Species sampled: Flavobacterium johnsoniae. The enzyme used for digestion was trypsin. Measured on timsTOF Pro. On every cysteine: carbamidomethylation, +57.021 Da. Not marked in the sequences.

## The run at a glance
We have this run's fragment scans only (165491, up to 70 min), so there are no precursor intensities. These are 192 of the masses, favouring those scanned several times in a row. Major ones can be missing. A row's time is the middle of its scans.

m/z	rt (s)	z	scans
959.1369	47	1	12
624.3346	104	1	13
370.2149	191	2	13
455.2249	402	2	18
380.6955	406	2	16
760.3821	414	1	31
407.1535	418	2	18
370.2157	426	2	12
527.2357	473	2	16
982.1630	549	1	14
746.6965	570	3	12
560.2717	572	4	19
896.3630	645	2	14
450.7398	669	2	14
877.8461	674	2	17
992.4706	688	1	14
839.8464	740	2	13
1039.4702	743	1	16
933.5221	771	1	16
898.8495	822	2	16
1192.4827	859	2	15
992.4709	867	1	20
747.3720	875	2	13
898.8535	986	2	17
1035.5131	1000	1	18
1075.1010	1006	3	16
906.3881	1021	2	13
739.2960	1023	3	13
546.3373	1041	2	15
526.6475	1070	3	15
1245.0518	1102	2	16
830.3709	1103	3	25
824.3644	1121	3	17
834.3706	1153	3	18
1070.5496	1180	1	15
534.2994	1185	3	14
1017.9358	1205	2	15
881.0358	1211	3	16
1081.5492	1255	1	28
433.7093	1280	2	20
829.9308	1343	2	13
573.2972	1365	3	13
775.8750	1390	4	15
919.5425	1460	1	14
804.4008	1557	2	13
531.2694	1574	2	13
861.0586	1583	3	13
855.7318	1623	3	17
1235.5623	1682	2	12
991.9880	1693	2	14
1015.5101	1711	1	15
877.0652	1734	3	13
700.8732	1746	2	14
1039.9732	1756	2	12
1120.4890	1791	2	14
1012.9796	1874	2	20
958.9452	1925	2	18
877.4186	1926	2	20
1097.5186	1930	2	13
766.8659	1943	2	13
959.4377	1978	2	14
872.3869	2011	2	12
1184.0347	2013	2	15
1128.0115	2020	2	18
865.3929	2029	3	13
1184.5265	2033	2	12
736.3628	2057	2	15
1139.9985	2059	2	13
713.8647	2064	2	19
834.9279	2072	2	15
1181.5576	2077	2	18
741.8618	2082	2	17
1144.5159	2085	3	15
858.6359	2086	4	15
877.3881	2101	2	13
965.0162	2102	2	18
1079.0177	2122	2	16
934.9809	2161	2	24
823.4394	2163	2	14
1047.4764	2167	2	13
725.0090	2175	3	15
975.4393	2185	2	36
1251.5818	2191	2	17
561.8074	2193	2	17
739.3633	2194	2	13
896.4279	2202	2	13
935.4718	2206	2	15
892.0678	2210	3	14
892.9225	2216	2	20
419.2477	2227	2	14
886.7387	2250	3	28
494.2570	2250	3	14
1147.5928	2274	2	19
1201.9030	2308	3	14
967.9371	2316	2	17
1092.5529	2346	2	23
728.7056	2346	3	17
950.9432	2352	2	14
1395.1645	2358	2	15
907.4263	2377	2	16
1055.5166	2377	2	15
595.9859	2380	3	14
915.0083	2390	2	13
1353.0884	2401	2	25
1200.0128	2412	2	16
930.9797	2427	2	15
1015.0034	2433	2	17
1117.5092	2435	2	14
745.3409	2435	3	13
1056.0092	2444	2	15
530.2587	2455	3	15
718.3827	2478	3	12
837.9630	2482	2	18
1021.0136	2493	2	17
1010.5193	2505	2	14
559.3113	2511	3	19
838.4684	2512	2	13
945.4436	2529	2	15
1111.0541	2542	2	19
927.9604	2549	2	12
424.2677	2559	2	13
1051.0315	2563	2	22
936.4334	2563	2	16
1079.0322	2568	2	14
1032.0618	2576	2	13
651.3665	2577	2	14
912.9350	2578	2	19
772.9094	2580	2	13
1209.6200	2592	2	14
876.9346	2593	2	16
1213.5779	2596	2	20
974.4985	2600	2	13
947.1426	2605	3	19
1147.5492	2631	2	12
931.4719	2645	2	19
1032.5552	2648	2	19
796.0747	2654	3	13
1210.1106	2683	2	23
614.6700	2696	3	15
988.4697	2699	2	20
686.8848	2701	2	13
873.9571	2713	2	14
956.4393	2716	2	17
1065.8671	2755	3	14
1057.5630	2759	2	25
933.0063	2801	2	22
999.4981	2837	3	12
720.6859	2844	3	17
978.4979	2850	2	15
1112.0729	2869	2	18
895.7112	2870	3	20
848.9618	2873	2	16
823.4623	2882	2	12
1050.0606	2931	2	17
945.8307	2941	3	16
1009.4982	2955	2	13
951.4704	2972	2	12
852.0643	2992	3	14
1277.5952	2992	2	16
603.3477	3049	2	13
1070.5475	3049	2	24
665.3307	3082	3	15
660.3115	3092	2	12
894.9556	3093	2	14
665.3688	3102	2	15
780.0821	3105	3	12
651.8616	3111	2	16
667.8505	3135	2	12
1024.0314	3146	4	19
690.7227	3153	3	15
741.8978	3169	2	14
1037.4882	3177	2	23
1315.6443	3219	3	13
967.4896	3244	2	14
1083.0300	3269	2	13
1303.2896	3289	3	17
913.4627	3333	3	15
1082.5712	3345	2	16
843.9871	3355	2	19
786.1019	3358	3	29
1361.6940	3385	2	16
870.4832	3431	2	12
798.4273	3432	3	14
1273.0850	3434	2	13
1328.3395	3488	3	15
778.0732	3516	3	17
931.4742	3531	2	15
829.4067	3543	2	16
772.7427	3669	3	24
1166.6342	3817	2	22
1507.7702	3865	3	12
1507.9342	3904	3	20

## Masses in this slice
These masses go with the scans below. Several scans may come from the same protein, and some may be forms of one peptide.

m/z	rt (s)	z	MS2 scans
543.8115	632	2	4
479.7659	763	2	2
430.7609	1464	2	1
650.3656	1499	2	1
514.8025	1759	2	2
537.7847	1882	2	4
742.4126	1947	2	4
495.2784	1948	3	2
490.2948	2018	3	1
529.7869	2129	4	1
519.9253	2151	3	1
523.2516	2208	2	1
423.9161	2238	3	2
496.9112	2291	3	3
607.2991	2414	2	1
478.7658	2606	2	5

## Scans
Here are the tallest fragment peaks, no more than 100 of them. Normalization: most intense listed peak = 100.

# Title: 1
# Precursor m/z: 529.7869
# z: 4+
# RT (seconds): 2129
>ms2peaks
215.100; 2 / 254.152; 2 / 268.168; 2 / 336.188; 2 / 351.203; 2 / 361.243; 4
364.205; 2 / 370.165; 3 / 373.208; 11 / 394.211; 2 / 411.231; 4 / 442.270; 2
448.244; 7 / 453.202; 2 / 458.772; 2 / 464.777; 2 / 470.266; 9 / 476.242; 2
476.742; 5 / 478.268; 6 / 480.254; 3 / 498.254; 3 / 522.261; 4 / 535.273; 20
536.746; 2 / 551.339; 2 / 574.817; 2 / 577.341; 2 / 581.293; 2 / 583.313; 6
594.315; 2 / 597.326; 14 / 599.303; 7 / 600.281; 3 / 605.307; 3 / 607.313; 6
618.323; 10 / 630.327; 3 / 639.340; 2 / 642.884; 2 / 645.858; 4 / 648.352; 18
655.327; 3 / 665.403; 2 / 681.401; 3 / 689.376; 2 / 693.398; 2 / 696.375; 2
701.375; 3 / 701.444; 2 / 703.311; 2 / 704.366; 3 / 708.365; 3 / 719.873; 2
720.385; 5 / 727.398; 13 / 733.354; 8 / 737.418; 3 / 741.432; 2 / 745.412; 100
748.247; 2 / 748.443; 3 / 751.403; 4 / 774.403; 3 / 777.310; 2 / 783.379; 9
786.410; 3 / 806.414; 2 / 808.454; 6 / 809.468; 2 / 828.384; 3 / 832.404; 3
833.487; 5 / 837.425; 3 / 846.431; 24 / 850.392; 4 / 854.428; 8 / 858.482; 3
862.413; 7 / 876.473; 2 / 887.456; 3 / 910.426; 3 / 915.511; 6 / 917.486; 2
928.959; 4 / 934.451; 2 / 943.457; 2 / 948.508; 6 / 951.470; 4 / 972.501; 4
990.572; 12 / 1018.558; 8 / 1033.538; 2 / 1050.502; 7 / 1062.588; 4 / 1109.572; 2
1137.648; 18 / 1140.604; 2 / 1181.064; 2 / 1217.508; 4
Peptide: HLSDGKPLGIFPAGEVSTYK
Probability: 90%
Alternative assignments: none found
Ions assigned:
411.23	y3
498.25	y4
597.33	y5
783.38	y7
854.43	y8
951.47	y9
476.24	y9^2
453.20	b4
1018.56	b10
583.31	b11^2
480.25	y4-H2O
708.37	y6-H2O
934.45	y9-NH3
887.46	b9-H2O
574.82	b11-NH3^2
751.40	b15-H2O^2
990.57	a10

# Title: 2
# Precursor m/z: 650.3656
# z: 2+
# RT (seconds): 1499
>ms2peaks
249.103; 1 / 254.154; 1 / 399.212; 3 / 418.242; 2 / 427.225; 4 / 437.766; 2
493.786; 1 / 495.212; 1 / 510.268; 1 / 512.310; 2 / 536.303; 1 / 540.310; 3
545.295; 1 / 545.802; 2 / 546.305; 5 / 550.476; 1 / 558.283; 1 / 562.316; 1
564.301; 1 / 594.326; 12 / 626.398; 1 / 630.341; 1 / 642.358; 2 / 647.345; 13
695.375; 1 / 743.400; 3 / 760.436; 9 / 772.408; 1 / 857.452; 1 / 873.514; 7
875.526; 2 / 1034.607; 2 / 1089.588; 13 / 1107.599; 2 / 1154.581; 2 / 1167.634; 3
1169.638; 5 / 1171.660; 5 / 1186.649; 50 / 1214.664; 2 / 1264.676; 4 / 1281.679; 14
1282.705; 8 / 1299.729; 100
Peptide: LPSELLTQKDR
Probability: 99%
Alternative assignments: none found
Ions assigned:
418.24	y3
546.31	y4
647.35	y5
760.44	y6
873.51	y7
1089.59	y9
545.30	y9^2
1186.65	y10
427.23	b4
540.31	b5
743.40	y6-NH3
536.30	y9-H2O^2
1169.64	y10-NH3
1107.60	b10-H2O
512.31	a5
1299.73	parent

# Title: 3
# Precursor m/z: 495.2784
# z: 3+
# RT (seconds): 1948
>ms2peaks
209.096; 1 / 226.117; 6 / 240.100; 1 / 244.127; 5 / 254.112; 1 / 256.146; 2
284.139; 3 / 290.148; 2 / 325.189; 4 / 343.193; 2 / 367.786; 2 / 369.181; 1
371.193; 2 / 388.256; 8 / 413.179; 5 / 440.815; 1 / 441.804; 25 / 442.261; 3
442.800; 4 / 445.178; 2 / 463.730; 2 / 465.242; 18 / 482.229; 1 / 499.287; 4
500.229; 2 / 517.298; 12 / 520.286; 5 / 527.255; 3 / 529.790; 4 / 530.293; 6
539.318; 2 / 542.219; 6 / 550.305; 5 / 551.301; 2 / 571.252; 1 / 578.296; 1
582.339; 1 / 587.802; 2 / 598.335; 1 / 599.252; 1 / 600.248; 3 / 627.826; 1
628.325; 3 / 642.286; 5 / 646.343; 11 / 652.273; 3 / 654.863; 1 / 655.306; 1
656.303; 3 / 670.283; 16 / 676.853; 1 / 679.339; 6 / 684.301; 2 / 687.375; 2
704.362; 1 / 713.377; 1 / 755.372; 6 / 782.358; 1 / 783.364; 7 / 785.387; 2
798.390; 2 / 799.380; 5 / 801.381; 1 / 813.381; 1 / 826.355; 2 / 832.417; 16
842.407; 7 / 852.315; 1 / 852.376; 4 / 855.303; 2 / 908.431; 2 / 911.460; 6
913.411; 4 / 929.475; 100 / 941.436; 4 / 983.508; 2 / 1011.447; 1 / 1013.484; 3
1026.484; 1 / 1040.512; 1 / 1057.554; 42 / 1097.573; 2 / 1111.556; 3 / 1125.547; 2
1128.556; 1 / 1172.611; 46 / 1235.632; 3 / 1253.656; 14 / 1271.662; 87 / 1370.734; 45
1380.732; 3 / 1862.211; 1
Peptide: LVVDKPWEEGALK
Probability: 99%
Alternative assignments: none found
Ions assigned:
388.26	y4
517.30	y5
646.34	y6
832.42	y7
929.48	y8
465.24	y8^2
1057.55	y9
1172.61	y10
1271.66	y11
1370.73	y12
499.29	y5-H2O
628.33	y6-H2O
911.46	y8-H2O
520.29	y9-H2O^2
578.30	y10-NH3^2
1253.66	y11-H2O
627.83	y11-NH3^2
256.15	PW-CO internal
284.14	PW internal
371.19	EGAL internal
670.28	PWEEGA internal

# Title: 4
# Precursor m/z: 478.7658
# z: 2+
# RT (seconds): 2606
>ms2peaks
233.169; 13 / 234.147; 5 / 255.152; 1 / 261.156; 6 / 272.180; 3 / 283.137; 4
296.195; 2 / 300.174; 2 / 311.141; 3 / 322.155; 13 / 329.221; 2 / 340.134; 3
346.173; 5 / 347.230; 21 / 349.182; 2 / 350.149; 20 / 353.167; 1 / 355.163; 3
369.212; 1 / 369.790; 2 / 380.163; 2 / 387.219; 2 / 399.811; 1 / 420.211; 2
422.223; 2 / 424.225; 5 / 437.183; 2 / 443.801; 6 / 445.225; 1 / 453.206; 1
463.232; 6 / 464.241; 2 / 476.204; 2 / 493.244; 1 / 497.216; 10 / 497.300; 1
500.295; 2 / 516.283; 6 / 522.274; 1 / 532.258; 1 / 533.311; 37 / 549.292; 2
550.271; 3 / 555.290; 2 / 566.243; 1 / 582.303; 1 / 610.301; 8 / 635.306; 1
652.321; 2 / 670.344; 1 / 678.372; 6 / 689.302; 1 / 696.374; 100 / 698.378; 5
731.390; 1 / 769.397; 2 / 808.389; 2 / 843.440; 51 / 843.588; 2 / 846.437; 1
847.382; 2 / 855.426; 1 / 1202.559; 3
Peptide: LFYWLSK
Probability: 99%
Alternative assignments: none found
Ions assigned:
234.15	y2
347.23	y3
533.31	y4
696.37	y5
843.44	y6
422.22	y6^2
261.16	b2
424.23	b3
610.30	b4
329.22	y3-H2O
516.28	y4-NH3
678.37	y5-H2O
233.17	a2
300.17	WL internal
311.14	FY internal
322.16	YW-CO internal
350.15	YW internal
463.23	YWL internal
497.22	FYW internal
550.27	YWLS internal

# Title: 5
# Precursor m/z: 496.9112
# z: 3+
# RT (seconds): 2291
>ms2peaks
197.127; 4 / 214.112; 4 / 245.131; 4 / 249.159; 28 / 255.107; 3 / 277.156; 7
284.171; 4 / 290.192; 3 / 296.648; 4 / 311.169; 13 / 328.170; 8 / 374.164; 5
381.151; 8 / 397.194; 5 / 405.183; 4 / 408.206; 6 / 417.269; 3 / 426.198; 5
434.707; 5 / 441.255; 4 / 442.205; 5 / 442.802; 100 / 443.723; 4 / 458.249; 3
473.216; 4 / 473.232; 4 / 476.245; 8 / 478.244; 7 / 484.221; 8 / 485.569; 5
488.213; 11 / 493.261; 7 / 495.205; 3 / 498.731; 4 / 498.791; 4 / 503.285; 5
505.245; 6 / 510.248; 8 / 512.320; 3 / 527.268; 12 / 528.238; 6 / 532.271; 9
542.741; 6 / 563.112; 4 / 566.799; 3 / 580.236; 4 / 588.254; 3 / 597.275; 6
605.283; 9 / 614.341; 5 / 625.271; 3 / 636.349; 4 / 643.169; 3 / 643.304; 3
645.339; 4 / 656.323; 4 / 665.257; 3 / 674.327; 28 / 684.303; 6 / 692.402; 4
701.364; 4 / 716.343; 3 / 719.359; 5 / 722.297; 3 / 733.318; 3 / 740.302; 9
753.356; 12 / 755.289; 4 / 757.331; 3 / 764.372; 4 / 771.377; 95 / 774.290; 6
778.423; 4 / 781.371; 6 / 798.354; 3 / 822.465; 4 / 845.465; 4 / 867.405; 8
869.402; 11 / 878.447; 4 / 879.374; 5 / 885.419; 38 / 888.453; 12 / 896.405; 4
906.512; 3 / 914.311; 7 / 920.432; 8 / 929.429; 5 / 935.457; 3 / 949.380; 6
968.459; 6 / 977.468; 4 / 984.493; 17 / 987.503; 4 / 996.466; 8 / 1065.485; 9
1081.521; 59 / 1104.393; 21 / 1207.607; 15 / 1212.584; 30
Peptide: YIMPVNPFENHK
Probability: 90%
Alternative assignments: none found
Ions assigned:
284.17	y2
674.33	y5
771.38	y6
885.42	y7
984.49	y8
1081.52	y9
1212.58	y10
277.16	b2
505.25	b4
656.32	y5-H2O
753.36	y6-H2O
867.41	y7-H2O
434.71	y7-NH3^2
532.27	y9-H2O^2
249.16	a2
311.17	PVN internal
328.17	MPV internal
381.15	ENH internal
441.26	IMPV internal
488.21	NPFE internal
625.27	PFENH internal

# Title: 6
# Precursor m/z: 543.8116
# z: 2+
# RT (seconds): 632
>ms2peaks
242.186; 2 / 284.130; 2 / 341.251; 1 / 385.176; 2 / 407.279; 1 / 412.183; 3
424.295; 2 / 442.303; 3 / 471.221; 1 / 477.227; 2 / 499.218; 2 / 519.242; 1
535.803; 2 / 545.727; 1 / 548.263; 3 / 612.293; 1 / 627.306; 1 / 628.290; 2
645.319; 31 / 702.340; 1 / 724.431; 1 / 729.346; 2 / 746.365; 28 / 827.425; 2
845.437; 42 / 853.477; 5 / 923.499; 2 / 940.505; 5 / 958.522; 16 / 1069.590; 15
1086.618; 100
Peptide: KIVTPANESK
Probability: 99%
Alternative assignments: none found
Ions assigned:
477.23	y4
548.26	y5
645.32	y6
746.37	y7
845.44	y8
958.52	y9
242.19	b2
341.25	b3
442.30	b4
724.43	b7
853.48	b8
940.51	b9
627.31	y6-H2O
628.29	y6-NH3
729.35	y7-NH3
827.43	y8-H2O
424.30	b4-H2O
923.50	b9-NH3
1086.62	parent
412.18	PANE internal

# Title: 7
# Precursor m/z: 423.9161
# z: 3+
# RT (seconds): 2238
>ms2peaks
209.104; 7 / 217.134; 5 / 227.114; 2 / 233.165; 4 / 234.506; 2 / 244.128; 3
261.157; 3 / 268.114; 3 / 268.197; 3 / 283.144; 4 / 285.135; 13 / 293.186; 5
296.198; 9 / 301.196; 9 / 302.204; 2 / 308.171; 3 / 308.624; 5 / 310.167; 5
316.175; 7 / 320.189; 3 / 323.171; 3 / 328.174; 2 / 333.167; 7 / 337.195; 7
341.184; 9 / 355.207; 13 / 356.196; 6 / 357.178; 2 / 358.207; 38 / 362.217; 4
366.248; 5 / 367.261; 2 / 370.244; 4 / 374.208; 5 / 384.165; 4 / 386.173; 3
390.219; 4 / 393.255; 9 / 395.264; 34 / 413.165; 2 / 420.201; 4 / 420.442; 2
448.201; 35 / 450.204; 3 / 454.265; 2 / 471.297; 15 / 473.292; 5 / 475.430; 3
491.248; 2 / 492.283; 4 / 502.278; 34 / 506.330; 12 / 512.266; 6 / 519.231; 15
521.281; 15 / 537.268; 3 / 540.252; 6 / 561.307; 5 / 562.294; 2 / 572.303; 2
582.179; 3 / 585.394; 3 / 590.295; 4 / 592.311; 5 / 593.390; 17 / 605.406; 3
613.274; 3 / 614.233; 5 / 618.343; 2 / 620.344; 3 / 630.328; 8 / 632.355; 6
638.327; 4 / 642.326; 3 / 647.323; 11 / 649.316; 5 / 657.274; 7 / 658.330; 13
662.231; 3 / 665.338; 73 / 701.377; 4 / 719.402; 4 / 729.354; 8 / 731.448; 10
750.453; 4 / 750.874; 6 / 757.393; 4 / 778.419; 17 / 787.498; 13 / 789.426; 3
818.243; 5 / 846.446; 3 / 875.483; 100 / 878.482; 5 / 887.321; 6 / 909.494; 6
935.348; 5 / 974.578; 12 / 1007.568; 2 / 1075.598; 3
Peptide: VPVVPIYFHAK
Probability: 99%
Alternative assignments: none found
Ions assigned:
355.21	y3
502.28	y4
665.34	y5
778.42	y6
875.48	y7
296.20	b3
395.26	b4
605.41	b6
337.20	y3-H2O
750.45	b7-H2O
268.20	a3
374.21	PIY internal
448.20	YFH internal
506.33	PVVPI internal
519.23	YFHA internal
658.33	PIYFH internal

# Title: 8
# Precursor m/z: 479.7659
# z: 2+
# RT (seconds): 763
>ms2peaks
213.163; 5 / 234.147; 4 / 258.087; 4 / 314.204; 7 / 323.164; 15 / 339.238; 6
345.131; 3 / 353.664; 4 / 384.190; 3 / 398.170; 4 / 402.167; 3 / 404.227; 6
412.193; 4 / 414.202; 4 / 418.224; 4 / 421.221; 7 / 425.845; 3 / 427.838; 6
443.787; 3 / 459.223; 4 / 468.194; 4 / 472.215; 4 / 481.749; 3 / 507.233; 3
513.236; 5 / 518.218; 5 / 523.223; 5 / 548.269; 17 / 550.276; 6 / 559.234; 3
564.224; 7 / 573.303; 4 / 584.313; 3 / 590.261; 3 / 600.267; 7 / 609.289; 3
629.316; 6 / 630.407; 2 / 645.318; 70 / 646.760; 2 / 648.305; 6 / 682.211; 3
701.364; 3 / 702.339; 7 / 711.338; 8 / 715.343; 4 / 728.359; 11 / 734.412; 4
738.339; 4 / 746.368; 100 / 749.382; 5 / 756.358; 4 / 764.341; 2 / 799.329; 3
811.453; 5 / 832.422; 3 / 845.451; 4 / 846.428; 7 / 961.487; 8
Against scan 6, this peptide measures about 128.09 Da lighter. The peaks in common include that scan's y5, y6, y7 and y8. Moved by the same mass: that scan's b3 to 213.16 (b2 here), b4 to 314.20 (b3 here).
Peptide: IVTPANESK
Probability: 99%
Alternative assignments: none found
Ions assigned:
234.15	y2
548.27	y5
645.32	y6
323.16	y6^2
746.37	y7
845.45	y8
213.16	b2
314.20	b3
459.22	y4-H2O
728.36	y7-H2O
384.19	TPAN internal

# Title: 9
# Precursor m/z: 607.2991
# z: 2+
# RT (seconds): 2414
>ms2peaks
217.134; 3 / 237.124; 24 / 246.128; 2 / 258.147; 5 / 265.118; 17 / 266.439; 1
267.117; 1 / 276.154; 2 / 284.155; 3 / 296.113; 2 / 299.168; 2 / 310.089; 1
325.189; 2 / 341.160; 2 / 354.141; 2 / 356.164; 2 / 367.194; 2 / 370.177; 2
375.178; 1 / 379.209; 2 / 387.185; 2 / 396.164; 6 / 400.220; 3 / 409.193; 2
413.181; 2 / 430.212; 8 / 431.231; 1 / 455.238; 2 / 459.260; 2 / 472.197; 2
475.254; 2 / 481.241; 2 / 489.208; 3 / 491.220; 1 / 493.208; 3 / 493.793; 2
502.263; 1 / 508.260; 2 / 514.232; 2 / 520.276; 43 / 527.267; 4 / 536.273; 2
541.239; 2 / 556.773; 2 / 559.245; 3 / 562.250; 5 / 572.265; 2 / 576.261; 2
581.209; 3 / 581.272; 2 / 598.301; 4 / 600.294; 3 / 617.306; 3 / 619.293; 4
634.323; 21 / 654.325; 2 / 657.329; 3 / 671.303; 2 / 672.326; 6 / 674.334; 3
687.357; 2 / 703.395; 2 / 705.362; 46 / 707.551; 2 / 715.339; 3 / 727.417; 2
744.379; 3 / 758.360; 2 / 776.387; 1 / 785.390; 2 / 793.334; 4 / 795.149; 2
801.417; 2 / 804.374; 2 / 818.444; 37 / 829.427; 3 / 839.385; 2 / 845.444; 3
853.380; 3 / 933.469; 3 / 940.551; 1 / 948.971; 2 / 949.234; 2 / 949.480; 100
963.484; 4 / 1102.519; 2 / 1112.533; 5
Peptide: TYMLANPFEK
Probability: 99%
Alternative assignments: none found
Ions assigned:
276.15	y2
520.28	y4
634.32	y5
705.36	y6
818.44	y7
949.48	y8
1112.53	y9
556.77	y9^2
265.12	b2
396.16	b3
258.15	y2-H2O
502.26	y4-H2O
687.36	y6-H2O
801.42	y7-NH3
237.12	a2
598.30	parent-H2O^2
430.21	MLAN internal

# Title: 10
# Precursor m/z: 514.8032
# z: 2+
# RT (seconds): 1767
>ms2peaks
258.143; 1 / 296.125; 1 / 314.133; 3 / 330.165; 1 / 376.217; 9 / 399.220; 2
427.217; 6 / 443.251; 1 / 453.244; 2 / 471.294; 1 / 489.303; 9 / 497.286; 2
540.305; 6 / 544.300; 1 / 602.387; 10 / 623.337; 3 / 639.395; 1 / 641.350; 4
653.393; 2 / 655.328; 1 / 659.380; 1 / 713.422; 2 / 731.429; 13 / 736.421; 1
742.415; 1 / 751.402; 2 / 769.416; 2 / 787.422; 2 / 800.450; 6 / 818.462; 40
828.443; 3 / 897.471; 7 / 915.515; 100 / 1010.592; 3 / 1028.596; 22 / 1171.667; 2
Against scan 2, the neutral mass is about 271.12 Da lighter. Recurring here: scan 2's b4 and b5. Moved by the same mass: scan 2's y5 to 376.22 (y3 here), y6 to 489.30 (y4 here), y7 to 602.39 (y5 here), y9 to 818.46 (y7 here), y10 to 915.52 (y8 here).
Peptide: LPSELLTQK
Probability: 99%
Alternative assignments: none found
Ions assigned:
376.22	y3
489.30	y4
602.39	y5
731.43	y6
818.46	y7
915.52	y8
427.22	b4
540.31	b5
653.39	b6
258.14	y2-NH3
471.29	y4-H2O
713.42	y6-H2O
800.45	y7-H2O
736.42	b7-H2O
1028.60	parent
296.13	PSE-H2O internal
314.13	PSE internal
330.17	SEL internal
443.25	SELL internal
641.35	PSELLT internal

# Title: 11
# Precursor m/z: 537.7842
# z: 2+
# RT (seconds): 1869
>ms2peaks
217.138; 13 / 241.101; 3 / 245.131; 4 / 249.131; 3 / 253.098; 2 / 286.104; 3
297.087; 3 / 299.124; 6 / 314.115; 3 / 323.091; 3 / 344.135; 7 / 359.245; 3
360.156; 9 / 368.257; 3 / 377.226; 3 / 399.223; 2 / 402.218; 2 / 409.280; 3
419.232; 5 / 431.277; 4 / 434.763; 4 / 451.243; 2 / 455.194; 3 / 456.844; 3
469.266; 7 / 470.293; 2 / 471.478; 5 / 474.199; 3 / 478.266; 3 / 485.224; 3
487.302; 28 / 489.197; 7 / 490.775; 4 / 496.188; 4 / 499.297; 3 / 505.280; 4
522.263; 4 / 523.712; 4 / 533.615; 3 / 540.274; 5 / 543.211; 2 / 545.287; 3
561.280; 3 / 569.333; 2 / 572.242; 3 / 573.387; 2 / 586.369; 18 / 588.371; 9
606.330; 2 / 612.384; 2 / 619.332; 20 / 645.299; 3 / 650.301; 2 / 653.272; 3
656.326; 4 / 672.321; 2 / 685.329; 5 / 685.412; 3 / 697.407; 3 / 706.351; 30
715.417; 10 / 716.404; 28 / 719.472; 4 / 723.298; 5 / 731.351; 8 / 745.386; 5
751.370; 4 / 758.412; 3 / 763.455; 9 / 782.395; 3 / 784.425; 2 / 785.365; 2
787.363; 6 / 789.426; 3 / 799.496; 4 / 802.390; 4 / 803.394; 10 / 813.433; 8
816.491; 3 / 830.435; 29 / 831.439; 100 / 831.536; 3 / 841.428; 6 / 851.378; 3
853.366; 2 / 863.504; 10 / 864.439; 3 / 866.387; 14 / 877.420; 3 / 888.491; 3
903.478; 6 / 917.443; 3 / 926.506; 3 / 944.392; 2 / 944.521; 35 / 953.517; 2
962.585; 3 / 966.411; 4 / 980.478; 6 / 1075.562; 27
Peptide: MIDEVQALR
Probability: 50%
Alternative assignments: MLDEVQALR - 50%
Ions assigned for the first candidate:
359.25	y3
487.30	y4
586.37	y5
715.42	y6
830.44	y7
245.13	b2
360.16	b3
489.20	b4
787.36	b7
569.33	y5-NH3
697.41	y6-H2O
926.51	y8-NH3
217.14	a2

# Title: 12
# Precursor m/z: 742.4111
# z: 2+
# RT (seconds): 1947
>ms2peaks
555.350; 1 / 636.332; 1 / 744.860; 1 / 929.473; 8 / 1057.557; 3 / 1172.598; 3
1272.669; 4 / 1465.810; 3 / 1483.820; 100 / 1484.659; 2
The same neutral mass as scan 3, in a different charge state and at about the same time. Recurring here: scan 3's y8, y9 and y10.
Peptide: LVVDKPWEEGALK
Probability: 90%
Alternative assignments: none found
Ions assigned:
929.47	y8
1057.56	y9
1172.60	y10
636.33	y11^2
555.35	b5
1483.82	parent

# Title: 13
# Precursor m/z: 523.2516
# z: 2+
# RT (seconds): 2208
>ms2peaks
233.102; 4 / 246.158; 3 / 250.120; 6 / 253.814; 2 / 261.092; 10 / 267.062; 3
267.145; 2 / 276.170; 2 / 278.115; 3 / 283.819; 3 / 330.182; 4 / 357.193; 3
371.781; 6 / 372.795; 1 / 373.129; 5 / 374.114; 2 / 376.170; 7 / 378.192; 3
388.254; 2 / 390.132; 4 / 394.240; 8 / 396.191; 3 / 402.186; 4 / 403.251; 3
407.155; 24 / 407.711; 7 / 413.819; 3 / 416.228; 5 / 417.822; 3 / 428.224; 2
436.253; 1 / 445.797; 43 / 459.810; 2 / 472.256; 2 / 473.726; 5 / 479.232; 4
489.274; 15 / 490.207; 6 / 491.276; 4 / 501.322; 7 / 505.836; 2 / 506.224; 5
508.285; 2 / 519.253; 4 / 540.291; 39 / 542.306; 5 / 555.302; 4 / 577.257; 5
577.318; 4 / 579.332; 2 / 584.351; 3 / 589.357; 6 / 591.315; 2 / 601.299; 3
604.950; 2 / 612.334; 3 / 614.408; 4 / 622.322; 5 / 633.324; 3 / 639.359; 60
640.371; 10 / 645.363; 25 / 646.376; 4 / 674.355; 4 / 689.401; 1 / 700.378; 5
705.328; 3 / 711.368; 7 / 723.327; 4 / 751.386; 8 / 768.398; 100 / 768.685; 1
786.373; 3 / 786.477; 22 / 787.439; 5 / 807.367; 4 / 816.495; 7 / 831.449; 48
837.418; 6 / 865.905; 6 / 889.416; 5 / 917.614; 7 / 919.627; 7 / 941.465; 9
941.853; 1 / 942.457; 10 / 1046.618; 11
Peptide: NYEVFFAR
Probability: 80%
Alternative assignments: none of these - 20%
Ions assigned:
246.16	y2
540.29	y4
639.36	y5
768.40	y6
278.12	b2
407.16	b3
506.22	b4
390.13	b3-NH3
250.12	a2

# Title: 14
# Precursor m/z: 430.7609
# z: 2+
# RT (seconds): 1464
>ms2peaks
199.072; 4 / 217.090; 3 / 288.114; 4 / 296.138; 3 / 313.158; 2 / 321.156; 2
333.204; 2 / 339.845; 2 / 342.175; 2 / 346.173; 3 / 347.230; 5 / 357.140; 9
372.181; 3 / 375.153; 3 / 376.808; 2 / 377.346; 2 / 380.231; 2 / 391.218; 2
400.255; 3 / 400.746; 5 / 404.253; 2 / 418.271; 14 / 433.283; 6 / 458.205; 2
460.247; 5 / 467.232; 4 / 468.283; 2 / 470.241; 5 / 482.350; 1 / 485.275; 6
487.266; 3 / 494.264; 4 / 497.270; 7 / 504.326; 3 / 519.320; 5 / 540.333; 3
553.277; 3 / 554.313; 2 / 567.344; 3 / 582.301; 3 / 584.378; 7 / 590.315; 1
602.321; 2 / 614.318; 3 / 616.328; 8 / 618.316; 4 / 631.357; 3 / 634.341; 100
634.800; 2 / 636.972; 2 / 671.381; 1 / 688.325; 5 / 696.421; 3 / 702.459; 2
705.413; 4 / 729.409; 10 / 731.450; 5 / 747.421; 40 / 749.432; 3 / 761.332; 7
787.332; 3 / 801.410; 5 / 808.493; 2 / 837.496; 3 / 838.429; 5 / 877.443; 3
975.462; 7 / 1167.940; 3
Peptide: LIDTASLK
Probability: 99%
Alternative assignments: none found
Ions assigned:
347.23	y3
418.27	y4
519.32	y5
634.34	y6
747.42	y7
400.26	y4-H2O
616.33	y6-H2O
729.41	y7-H2O
375.15	DTAS internal

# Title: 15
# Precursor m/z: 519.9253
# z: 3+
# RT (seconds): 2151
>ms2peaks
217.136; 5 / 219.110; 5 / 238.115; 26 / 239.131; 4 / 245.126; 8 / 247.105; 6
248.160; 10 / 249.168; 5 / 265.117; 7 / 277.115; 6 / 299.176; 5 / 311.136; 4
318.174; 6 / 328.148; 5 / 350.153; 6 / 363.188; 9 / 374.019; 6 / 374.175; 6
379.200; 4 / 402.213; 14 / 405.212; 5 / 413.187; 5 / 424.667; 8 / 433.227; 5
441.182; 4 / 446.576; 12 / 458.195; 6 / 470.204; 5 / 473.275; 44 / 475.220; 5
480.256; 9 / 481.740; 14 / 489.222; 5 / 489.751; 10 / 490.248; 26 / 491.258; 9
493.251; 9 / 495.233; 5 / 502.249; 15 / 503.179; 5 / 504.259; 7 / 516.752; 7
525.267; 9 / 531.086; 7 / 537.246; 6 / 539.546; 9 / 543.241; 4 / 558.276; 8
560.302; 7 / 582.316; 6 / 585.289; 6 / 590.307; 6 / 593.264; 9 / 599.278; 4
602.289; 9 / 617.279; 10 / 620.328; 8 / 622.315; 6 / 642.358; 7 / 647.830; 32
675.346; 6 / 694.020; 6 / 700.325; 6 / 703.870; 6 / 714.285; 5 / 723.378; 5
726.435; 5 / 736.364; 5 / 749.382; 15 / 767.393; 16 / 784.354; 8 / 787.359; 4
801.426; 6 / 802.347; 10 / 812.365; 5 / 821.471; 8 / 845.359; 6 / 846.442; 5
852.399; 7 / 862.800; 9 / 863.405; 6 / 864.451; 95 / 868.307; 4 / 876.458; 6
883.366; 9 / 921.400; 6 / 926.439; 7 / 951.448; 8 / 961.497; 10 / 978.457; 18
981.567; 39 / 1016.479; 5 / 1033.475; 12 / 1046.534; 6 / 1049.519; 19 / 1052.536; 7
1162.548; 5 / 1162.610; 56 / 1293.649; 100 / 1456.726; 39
Relative to scan 9, the neutral mass is about 344.17 Da heavier. Recurring here: scan 9's b2. Moved by the same mass: scan 9's y2 to 620.33 (y5 here), y4 to 864.45 (y7 here), y6 to 1049.52 (y9 here), y7 to 1162.61 (y10 here), y8 to 1293.65 (y11 here).
Peptide: TYMLANPFEKDTK
Probability: 99%
Alternative assignments: none found
Ions assigned:
248.16	y2
363.19	y3
620.33	y5
767.39	y6
864.45	y7
489.75	y8^2
1049.52	y9
525.27	y9^2
1162.61	y10
1293.65	y11
1456.73	y12
265.12	b2
473.28	y4-H2O
749.38	y6-H2O
846.44	y7-H2O
516.75	y9-NH3^2
247.11	b2-H2O
921.40	b8-NH3
405.21	FEK internal

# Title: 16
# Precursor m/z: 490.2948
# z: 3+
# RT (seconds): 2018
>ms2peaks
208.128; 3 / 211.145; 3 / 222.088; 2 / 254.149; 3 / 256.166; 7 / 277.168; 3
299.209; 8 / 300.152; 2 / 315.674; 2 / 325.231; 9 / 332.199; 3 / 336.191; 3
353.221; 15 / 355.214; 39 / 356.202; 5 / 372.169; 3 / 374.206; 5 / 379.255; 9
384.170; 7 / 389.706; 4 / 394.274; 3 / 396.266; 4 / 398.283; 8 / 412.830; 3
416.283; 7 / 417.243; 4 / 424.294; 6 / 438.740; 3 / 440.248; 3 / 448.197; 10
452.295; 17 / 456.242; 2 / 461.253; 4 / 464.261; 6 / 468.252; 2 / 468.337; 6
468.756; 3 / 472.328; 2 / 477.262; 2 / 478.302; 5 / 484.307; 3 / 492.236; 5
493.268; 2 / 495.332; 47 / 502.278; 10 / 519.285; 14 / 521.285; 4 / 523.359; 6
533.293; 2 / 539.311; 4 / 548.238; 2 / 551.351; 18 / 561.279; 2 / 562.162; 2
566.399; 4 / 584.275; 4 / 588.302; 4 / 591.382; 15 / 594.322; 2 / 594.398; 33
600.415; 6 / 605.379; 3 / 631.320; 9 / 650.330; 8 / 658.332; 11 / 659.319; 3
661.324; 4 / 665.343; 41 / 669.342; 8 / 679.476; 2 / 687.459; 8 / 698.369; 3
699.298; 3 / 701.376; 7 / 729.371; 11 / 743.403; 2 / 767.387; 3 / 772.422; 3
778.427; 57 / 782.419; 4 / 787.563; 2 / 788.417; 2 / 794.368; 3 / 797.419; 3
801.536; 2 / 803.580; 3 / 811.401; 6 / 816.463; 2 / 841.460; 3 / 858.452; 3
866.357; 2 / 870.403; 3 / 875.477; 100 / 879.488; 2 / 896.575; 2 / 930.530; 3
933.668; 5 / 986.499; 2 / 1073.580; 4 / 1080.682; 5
Compared with scan 7, this peptide measures about 199.14 Da heavier. The peaks in common include that scan's y3, y4, y5, y6 and y7. Moved by the same mass: that scan's b3 to 495.33 (b5 here), b4 to 594.40 (b6 here).
Peptide: AKVPVVPIYFHAK
Probability: 99%
Alternative assignments: none found
Ions assigned:
355.21	y3
502.28	y4
665.34	y5
778.43	y6
875.48	y7
299.21	b3
396.27	b4
495.33	b5
594.40	b6
484.31	b9^2
858.45	y7-NH3
478.30	b5-NH3
211.15	PI internal
374.21	PIY internal
424.29	KVPV internal
448.20	YFH internal
729.37	PIYFHA internal

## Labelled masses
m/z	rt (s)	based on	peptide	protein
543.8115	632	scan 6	KIVTPANESK	Phospholipid/glycerol acyltransferase (A5FLQ1)
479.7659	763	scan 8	IVTPANESK	Phospholipid/glycerol acyltransferase (A5FLQ1)
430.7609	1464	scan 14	LIDTASLK	Phospholipid/glycerol acyltransferase (A5FLQ1)
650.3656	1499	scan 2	LPSELLTQKDR	Phospholipid/glycerol acyltransferase (A5FLQ1)
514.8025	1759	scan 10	LPSELLTQK	Phospholipid/glycerol acyltransferase (A5FLQ1)
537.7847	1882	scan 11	MIDEVQALR (I or L uncertain)	Phospholipid/glycerol acyltransferase (A5FLQ1)
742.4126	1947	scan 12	LVVDKPWEEGALK	Phospholipid/glycerol acyltransferase (A5FLQ1)
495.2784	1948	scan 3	LVVDKPWEEGALK	Phospholipid/glycerol acyltransferase (A5FLQ1)
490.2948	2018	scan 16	AKVPVVPIYFHAK	Phospholipid/glycerol acyltransferase (A5FLQ1)
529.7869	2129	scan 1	HLSDGKPLGIFPAGEVSTYK	Phospholipid/glycerol acyltransferase (A5FLQ1)
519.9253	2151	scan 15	TYMLANPFEKDTK	Phospholipid/glycerol acyltransferase (A5FLQ1)
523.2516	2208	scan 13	NYEVFFAR (uncertain)	Phospholipid/glycerol acyltransferase (A5FLQ1), if the peptide is right
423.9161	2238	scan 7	VPVVPIYFHAK	Phospholipid/glycerol acyltransferase (A5FLQ1)
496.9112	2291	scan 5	YIMPVNPFENHK	Phospholipid/glycerol acyltransferase (A5FLQ1)
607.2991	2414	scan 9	TYMLANPFEK	Phospholipid/glycerol acyltransferase (A5FLQ1)
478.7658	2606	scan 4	LFYWLSK	Phospholipid/glycerol acyltransferase (A5FLQ1)

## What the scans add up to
- Scans 1, 2, 3, 4, 5, 6, 7, 8, 9, 10, 11, 12, 14, 15 and 16: 14 peptides of Phospholipid/glycerol acyltransferase (Fjoh_0833, A5FLQ1). These scans cover residues 125-136, 151-170, 174-186, 191-203, 207-213, 223-233, 265-285 and 292-310 of its 600 residues. Scan 13 may belong here too.